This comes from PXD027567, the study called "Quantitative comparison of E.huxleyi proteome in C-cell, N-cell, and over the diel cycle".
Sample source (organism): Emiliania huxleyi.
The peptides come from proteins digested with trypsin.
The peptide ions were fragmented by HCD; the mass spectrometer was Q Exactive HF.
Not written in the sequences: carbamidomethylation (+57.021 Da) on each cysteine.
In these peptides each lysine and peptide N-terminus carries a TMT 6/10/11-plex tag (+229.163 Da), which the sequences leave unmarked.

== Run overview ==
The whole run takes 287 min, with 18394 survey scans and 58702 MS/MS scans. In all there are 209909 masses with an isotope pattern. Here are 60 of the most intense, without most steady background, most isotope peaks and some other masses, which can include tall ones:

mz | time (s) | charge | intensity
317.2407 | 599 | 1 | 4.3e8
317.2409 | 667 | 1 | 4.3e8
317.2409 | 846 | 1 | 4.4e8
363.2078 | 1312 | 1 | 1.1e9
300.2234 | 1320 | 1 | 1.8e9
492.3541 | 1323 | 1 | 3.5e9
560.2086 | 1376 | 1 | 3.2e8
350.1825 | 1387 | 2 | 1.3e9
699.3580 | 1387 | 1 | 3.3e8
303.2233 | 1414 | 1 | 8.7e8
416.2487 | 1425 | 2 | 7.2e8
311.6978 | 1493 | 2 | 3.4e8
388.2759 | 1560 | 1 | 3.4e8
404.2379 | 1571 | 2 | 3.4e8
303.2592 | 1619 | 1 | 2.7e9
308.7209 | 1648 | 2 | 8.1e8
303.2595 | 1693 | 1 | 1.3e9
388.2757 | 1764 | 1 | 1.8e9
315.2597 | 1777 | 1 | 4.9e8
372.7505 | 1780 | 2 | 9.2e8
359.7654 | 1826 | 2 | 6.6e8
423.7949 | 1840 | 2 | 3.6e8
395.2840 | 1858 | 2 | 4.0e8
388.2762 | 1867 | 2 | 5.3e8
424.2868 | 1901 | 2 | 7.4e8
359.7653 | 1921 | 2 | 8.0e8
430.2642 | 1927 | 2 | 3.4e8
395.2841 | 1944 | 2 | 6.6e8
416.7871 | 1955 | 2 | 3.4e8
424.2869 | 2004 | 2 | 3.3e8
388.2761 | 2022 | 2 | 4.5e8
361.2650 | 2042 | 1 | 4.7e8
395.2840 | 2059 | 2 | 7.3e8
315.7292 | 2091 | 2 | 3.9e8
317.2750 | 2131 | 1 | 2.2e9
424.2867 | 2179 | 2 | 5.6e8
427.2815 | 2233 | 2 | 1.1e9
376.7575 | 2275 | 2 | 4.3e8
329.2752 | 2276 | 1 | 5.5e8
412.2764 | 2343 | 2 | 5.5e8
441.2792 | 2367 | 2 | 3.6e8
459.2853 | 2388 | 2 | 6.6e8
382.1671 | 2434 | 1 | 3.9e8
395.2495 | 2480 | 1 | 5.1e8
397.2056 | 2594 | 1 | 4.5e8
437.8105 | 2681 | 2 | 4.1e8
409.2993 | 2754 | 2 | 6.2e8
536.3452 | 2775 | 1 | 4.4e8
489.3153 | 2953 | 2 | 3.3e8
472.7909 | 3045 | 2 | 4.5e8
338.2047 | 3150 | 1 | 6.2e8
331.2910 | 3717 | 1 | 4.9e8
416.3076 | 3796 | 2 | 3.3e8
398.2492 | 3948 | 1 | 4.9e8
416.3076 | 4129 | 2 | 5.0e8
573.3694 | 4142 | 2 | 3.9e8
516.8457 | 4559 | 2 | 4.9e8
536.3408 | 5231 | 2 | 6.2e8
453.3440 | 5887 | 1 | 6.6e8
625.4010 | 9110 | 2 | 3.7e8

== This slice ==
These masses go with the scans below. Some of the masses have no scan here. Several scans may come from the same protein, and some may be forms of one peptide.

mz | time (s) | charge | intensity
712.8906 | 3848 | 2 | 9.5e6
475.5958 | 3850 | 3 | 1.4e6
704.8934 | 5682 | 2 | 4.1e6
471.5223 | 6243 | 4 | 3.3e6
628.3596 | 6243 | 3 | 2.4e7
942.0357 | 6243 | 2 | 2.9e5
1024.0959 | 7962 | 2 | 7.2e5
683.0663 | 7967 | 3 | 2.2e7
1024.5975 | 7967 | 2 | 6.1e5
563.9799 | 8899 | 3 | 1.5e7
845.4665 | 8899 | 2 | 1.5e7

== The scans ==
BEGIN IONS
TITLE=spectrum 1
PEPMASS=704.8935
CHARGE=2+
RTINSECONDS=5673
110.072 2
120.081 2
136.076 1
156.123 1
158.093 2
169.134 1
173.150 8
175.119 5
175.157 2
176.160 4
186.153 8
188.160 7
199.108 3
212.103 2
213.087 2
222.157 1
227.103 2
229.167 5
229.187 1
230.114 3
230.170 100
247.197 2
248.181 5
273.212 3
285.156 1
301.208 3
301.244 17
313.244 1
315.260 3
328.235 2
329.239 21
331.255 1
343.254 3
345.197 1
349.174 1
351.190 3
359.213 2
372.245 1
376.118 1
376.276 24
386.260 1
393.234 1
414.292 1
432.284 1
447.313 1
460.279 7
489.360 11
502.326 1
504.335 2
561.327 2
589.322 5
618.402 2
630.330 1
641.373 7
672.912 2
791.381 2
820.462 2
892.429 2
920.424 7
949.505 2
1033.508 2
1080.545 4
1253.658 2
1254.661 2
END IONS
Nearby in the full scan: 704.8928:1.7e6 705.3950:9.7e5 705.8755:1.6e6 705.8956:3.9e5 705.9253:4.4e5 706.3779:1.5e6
Annotation: 376.276 is y1; 489.360 is y2; 618.402 is y3; 820.462 is y5; 949.505 is y6; 1080.545 is y7; 329.239 is b1; 460.279 is b2; 589.322 is b3; 791.381 is b5; 920.424 is b6; 1033.508 is b7; 301.244 is a1; 432.284 is a2; 561.327 is a3; 892.429 is a6; 376.118 is MED internal; 230.170 is intact tag
Leading candidate: VMEDSELK
Confidence: 99%

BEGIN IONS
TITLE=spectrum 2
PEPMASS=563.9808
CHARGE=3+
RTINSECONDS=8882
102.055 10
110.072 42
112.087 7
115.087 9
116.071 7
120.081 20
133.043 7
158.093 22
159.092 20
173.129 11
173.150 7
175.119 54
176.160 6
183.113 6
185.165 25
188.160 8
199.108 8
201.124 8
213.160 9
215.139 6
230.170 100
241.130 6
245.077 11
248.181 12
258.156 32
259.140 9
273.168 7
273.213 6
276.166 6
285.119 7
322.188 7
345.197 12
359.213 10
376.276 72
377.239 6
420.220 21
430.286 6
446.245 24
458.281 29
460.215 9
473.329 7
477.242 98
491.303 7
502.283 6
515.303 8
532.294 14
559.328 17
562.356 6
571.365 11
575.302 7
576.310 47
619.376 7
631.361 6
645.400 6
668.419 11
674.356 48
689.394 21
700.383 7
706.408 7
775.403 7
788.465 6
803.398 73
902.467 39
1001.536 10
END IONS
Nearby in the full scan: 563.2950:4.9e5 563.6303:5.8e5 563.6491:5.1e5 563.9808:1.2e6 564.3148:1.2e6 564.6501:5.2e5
Annotation: 175.119 is y1; 276.166 is y2; 420.220 is y4; 477.242 is y5; 576.310 is y6; 689.394 is y7; 345.197 is y7++; 788.465 is y8; 446.245 is b2; 559.328 is b3; 674.356 is b4; 803.398 is b5; 902.467 is b6; 1001.536 is b7; 158.093 is y1-NH3; 258.156 is y2-H2O; 259.140 is y2-NH3; 460.215 is y5-NH3; 775.403 is a5; 185.165 is VL-CO internal; 213.160 is VL internal; 245.077 is DE internal; 102.055 is imm E; 112.087 is imm R-NH3; 230.170 is intact tag
Leading candidate: SEIDEVVLVGGSTR
Confidence: 99%

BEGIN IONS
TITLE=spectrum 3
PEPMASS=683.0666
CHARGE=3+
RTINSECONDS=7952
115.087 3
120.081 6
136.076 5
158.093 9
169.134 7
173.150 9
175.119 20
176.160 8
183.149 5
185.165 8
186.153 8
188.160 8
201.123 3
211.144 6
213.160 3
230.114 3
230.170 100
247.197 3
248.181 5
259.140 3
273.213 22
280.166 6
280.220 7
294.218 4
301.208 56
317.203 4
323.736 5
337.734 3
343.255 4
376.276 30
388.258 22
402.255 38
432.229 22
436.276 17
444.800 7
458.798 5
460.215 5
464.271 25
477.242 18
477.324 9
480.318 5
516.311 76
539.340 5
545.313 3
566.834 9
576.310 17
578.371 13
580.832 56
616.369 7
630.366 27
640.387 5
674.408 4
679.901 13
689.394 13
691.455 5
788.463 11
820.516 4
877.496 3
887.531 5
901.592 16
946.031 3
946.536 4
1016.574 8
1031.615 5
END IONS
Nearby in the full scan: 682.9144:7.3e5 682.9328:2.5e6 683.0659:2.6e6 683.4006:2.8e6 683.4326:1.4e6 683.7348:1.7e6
Against scan 2, this peptide measures about 357.26 Da heavier. The peaks in common include that scan's y1, y5, y6, y7 and y8. Shifted by that mass: scan 2's b4 to 1031.615 (b5 here).
Annotation: 175.119 is y1; 477.242 is y5; 576.310 is y6; 689.394 is y7; 788.463 is y8; 887.531 is y9; 1016.574 is y10; 294.218 is b1++; 337.734 is b2++; 402.255 is b3++; 458.798 is b4++; 1031.615 is b5; 516.311 is b5++; 580.832 is b6++; 630.366 is b7++; 679.901 is b8++; 158.093 is y1-NH3; 259.140 is y2-NH3; 460.215 is y5-NH3; 230.170 is intact tag
Leading candidate: KSEIDEVVLVGGSTR
Confidence: 99%
Probably mixed in: AYPLLTTK/2 at m/z 682.93, with 376.276 is y1; 464.271 is b2; 477.324 is y2; 578.371 is y3; 674.408 is b4; 691.455 is y4; 901.592 is y6

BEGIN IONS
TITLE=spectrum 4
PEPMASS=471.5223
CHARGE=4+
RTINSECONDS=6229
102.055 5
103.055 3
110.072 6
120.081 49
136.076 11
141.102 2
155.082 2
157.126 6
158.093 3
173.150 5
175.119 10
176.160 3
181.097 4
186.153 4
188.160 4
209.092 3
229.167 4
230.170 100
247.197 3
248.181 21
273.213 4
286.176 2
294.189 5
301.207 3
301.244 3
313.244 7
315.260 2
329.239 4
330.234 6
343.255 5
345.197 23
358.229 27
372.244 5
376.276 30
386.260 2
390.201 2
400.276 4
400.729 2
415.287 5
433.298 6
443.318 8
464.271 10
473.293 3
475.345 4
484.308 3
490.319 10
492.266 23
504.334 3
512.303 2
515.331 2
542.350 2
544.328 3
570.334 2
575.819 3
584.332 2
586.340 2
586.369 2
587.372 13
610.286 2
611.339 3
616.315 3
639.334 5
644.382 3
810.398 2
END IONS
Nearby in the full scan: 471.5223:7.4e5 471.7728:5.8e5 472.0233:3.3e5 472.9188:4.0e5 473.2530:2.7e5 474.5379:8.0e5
Annotation: 376.276 is y1; 490.319 is y2; 587.372 is y3; 294.189 is y3++; 345.197 is b1; 492.266 is b2; 639.334 is b3; 810.398 is b5; 584.332 is b6++; 473.293 is y2-NH3; 575.819 is b6-NH3++; 464.271 is a2; 611.339 is a3; 544.328 is GKE internal; 102.055 is imm E; 120.081 is imm F; 230.170 is intact tag
Leading candidate: DFFNGKEPNK
Confidence: 99%

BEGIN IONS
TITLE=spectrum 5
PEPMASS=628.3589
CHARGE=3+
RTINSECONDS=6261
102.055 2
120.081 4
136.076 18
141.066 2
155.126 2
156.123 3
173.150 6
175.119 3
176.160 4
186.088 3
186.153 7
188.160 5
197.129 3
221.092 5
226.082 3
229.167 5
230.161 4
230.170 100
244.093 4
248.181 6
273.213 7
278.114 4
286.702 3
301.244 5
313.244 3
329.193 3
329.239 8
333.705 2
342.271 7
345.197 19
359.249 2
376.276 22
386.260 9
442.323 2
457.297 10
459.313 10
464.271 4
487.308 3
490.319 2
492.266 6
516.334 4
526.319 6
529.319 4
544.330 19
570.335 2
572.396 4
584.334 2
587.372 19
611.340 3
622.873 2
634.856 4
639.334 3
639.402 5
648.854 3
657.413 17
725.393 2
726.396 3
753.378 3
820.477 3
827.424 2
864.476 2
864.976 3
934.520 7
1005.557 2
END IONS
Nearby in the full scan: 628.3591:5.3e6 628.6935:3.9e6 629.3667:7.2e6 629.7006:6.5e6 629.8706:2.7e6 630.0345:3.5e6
Same neutral mass as scan 4, at another charge. Shared peaks include scan 4's b1, b2, b3, b6++, y1, y2 and y3.
Annotation: 376.276 is y1; 490.319 is y2; 587.372 is y3; 622.873 is y7++; 345.197 is b1; 492.266 is b2; 639.334 is b3; 753.378 is b4; 584.334 is b6++; 648.854 is b7++; 359.249 is y1-NH3; 464.271 is a2; 611.340 is a3; 526.319 is GKE-H2O internal; 544.330 is GKE internal; 102.055 is imm E; 120.081 is imm F; 230.170 is intact tag
Leading candidate: DFFNGKEPNK
Confidence: 99%

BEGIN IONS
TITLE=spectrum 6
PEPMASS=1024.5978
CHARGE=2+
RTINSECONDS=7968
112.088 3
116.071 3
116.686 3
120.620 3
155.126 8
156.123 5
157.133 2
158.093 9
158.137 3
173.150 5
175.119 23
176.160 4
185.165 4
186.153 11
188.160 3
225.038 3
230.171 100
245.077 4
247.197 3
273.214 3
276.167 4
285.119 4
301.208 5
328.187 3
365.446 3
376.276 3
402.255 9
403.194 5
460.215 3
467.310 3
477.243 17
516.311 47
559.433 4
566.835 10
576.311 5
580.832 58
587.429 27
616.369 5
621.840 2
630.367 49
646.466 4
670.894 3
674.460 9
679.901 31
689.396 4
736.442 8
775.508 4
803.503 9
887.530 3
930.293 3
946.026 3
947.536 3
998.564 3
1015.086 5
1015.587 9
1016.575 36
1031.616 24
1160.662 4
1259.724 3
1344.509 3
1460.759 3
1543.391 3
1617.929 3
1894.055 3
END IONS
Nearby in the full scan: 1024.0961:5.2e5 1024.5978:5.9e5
Annotation: 175.119 is y1; 276.167 is y2; 477.243 is y5; 576.311 is y6; 689.396 is y7; 887.530 is y9; 1016.575 is y10; 1460.759 is y14; 587.429 is b1; 674.460 is b2; 803.503 is b3; 1031.616 is b5; 1160.662 is b6; 1259.724 is b7; 630.367 is b7++; 679.901 is b8++; 736.442 is b9++; 158.093 is y1-NH3; 403.194 is y4-NH3; 460.215 is y5-NH3; 998.564 is y10-H2O; 670.894 is b8-H2O++; 559.433 is a1; 646.466 is a2; 775.508 is a3; 1015.086 is prec-H2O++; 1015.587 is prec-NH3++; 245.077 is DE internal; 328.187 is EVV internal; 112.088 is imm R-NH3; 230.171 is intact tag
Leading candidate: KSEIDEVVLVGGSTR selected as M+1
Confidence: 99%

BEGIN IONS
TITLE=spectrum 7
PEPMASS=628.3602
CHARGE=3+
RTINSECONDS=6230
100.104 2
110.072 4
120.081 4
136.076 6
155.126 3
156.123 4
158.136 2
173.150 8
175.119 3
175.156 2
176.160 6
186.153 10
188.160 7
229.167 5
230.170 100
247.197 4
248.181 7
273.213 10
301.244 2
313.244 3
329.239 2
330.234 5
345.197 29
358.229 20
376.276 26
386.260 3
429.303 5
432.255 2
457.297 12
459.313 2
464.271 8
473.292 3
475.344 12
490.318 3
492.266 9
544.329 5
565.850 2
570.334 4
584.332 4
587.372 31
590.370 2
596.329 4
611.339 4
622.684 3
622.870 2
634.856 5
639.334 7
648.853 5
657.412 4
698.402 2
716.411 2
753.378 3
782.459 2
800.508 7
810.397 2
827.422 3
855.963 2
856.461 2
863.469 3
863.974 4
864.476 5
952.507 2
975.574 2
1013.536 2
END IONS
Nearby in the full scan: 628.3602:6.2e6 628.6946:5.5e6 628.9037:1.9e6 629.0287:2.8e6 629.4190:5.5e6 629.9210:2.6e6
The same neutral mass as scan 4, at another charge and at about the same time. Recurring here: that scan's b1, b2, b3, b5, b6++, y1, y2 and y3.
Annotation: 376.276 is y1; 490.318 is y2; 587.372 is y3; 716.411 is y4; 565.850 is y6++; 622.870 is y7++; 345.197 is b1; 492.266 is b2; 639.334 is b3; 753.378 is b4; 810.397 is b5; 584.332 is b6++; 648.853 is b7++; 473.292 is y2-NH3; 698.402 is y4-H2O; 464.271 is a2; 611.339 is a3; 622.684 is prec-NH3+++; 544.329 is GKE internal; 120.081 is imm F; 230.170 is intact tag
Leading candidate: DFFNGKEPNK
Confidence: 99%

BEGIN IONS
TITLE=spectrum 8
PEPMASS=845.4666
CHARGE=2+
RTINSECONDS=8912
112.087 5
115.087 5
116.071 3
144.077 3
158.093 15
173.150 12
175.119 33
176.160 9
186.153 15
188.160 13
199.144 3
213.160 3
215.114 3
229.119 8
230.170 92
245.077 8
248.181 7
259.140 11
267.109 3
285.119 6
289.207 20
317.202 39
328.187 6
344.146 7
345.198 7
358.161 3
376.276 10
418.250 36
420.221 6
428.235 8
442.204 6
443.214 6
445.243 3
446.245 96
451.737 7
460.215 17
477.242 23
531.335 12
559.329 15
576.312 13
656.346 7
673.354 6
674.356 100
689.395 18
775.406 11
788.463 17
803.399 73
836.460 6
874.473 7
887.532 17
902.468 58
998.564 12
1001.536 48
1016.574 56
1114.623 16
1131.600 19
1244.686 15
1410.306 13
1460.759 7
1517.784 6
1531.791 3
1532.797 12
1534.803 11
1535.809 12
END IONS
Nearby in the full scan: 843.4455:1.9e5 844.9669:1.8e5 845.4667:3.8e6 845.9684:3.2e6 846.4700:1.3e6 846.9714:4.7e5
Same neutral mass as scan 2, at another charge and at about the same time. Shared peaks include scan 2's b7, y1, y4, y5, y6, y7, y7++ and y8.
Annotation: 175.119 is y1; 420.221 is y4; 477.242 is y5; 576.312 is y6; 689.395 is y7; 345.198 is y7++; 788.463 is y8; 887.532 is y9; 1016.574 is y10; 1131.600 is y11; 1244.686 is y12; 317.202 is b1; 446.245 is b2; 559.329 is b3; 674.356 is b4; 803.399 is b5; 902.468 is b6; 1001.536 is b7; 1114.623 is b8; 158.093 is y1-NH3; 259.140 is y2-NH3; 460.215 is y5-NH3; 998.564 is y10-H2O; 428.235 is b2-H2O; 656.346 is b4-H2O; 289.207 is a1; 418.250 is a2; 531.335 is a3; 775.406 is a5; 874.473 is a6; 836.460 is prec-H2O++; 199.144 is VV internal; 213.160 is VL internal; 229.119 is ID internal; 245.077 is DE internal; 328.187 is EVV internal; 344.146 is DEV internal; 358.161 is EID internal; 443.214 is DEVV internal; 112.087 is imm R-NH3; 230.170 is intact tag
Leading candidate: SEIDEVVLVGGSTR
Confidence: 99%

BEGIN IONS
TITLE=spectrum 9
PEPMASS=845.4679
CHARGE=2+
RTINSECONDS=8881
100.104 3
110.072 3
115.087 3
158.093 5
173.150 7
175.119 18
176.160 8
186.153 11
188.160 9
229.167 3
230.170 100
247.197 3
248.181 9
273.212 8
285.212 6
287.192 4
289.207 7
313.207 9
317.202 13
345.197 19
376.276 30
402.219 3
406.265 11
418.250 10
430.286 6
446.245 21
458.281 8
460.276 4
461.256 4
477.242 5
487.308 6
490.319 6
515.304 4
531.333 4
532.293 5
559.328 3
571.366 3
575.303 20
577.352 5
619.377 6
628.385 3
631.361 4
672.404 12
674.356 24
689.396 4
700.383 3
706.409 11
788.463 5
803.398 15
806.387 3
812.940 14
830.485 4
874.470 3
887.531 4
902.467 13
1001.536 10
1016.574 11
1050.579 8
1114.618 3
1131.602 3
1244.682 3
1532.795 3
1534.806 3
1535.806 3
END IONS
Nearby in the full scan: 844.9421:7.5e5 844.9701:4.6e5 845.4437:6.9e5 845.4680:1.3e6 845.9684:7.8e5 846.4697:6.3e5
Same neutral mass as scan 2, in a different charge state and at about the same time. The peaks in common include scan 2's b5, b6, b7, y1, y5, y7, y7++ and y8.
Annotation: 175.119 is y1; 477.242 is y5; 689.396 is y7; 345.197 is y7++; 788.463 is y8; 887.531 is y9; 1016.574 is y10; 1131.602 is y11; 1244.682 is y12; 317.202 is b1; 446.245 is b2; 559.328 is b3; 674.356 is b4; 803.398 is b5; 902.467 is b6; 1001.536 is b7; 1114.618 is b8; 158.093 is y1-NH3; 289.207 is a1; 418.250 is a2; 531.333 is a3; 874.470 is a6; 230.170 is intact tag
Leading candidate: SEIDEVVLVGGSTR
Confidence: 99%

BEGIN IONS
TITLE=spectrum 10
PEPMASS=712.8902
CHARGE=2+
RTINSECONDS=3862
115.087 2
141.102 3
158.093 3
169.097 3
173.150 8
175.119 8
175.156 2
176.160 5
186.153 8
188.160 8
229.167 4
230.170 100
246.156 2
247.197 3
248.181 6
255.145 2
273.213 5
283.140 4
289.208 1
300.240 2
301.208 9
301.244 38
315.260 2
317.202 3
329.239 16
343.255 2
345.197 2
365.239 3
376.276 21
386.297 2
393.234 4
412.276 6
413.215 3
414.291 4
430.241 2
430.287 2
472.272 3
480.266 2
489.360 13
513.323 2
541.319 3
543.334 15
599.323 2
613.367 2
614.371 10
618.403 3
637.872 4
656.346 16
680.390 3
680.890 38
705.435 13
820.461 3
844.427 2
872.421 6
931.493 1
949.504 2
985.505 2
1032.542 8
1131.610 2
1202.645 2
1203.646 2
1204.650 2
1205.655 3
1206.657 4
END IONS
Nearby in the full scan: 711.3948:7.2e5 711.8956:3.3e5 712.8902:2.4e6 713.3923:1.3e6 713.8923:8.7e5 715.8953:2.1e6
Relative to scan 1, this peptide measures about 15.99 Da heavier. The peaks in common include that scan's b1, y1, y2, y3, y5 and y6.
Annotation: 376.276 is y1; 489.360 is y2; 618.403 is y3; 705.435 is y4; 820.461 is y5; 949.504 is y6; 329.239 is b1; 931.493 is y6-H2O; 1032.542 is y7-CH4SO; 412.276 is b2-CH4SO; 541.319 is b3-CH4SO; 656.346 is b4-CH4SO; 872.421 is b6-CH4SO; 985.505 is b7-CH4SO; 301.244 is a1; 680.890 is prec-CH4SO++; 230.170 is intact tag
Leading candidate: VM(ox)EDSELK
Confidence: 99%

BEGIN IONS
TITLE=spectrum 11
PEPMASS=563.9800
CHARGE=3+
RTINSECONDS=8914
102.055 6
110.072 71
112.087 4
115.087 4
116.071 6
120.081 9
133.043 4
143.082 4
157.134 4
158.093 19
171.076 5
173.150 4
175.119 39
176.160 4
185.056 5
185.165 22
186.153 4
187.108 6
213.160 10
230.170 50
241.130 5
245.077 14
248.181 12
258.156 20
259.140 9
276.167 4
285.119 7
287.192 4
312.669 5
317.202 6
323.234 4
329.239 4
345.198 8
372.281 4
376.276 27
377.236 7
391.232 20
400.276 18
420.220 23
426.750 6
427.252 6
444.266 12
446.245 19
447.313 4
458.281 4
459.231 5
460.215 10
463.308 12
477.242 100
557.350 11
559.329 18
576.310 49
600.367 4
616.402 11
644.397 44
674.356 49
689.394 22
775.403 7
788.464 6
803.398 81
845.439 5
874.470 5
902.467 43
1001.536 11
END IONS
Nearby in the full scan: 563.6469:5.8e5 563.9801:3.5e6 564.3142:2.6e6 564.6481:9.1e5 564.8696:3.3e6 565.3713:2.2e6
The same neutral mass as scan 8, in a different charge state and at about the same time. Recurring here: scan 8's b7, y1, y4, y5, y6, y7, y7++ and y8.
Annotation: 175.119 is y1; 276.167 is y2; 420.220 is y4; 477.242 is y5; 576.310 is y6; 689.394 is y7; 345.198 is y7++; 788.464 is y8; 444.266 is y9++; 317.202 is b1; 446.245 is b2; 559.329 is b3; 674.356 is b4; 803.398 is b5; 902.467 is b6; 1001.536 is b7; 158.093 is y1-NH3; 258.156 is y2-H2O; 259.140 is y2-NH3; 459.231 is y5-H2O; 460.215 is y5-NH3; 775.403 is a5; 874.470 is a6; 185.165 is VL-CO internal; 213.160 is VL internal; 245.077 is DE internal; 102.055 is imm E; 112.087 is imm R-NH3; 230.170 is intact tag
Leading candidate: SEIDEVVLVGGSTR
Confidence: 99%

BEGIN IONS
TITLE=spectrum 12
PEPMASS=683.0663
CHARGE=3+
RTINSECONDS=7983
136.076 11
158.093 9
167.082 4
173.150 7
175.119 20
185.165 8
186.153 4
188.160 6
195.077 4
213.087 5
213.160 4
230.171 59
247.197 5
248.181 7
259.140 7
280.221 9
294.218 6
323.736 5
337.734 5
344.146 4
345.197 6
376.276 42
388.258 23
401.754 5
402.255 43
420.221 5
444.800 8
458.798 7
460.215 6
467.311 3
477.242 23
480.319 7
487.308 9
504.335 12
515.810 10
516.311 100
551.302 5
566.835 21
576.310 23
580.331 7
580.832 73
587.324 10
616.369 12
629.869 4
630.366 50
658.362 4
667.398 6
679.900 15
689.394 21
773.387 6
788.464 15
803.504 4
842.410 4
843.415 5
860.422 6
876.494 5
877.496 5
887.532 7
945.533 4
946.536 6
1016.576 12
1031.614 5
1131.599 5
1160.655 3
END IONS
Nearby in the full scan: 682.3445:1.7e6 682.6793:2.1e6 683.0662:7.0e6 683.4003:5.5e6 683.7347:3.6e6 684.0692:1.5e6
Same precursor as scan 3. Recurring here: scan 3's b8++, y1, y5, y6, y7, y8, y9 and y10.
Annotation: 175.119 is y1; 420.221 is y4; 477.242 is y5; 576.310 is y6; 689.394 is y7; 345.197 is y7++; 788.464 is y8; 887.532 is y9; 1016.576 is y10; 1131.599 is y11; 294.218 is b1++; 337.734 is b2++; 803.504 is b3; 402.255 is b3++; 458.798 is b4++; 1031.614 is b5; 516.311 is b5++; 1160.655 is b6; 580.832 is b6++; 630.366 is b7++; 679.900 is b8++; 158.093 is y1-NH3; 259.140 is y2-NH3; 460.215 is y5-NH3; 185.165 is VL-CO internal; 213.160 is VL internal; 344.146 is DEV internal; 230.171 is intact tag
Leading candidate: KSEIDEVVLVGGSTR
Confidence: 99%
Probably mixed in: DIEADSLEEM(ox)YQK/3 at m/z 682.35, with 376.276 is y1; 504.335 is y2; 587.324 is b3; 658.362 is b4; 667.398 is y3; 773.387 is b5; 860.422 is b6

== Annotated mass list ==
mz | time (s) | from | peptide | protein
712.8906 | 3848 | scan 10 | VM(ox)EDSELK | Heat shock protein 70 (R1F8P6)
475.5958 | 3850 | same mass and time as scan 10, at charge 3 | VM(ox)EDSELK | Heat shock protein 70 (R1F8P6)
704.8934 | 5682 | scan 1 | VMEDSELK | Heat shock protein 70 (R1F8P6)
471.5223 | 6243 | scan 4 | DFFNGKEPNK | Heat shock protein 70 (R1F8P6)
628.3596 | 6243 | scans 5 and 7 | DFFNGKEPNK | Heat shock protein 70 (R1F8P6)
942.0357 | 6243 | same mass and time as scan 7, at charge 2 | DFFNGKEPNK | Heat shock protein 70 (R1F8P6)
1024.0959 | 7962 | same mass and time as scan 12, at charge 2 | KSEIDEVVLVGGSTR | Heat shock protein 70 (R1F8P6)
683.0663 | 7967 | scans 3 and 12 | KSEIDEVVLVGGSTR | Heat shock protein 70 (R1F8P6)
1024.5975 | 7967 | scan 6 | KSEIDEVVLVGGSTR selected as M+1 | Heat shock protein 70 (R1F8P6)
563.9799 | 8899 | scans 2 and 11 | SEIDEVVLVGGSTR | Heat shock protein 70 (R1F8P6)
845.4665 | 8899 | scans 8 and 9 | SEIDEVVLVGGSTR | Heat shock protein 70 (R1F8P6)

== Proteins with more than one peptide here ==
- Scans 1, 2, 3, 4, 5, 6, 7, 8, 9, 10, 11 and 12: 4 peptides of Heat shock protein 70 (EMIHUDRAFT_442092, R1F8P6). These scans cover residues 339-361 and 371-380 of its 657 residues.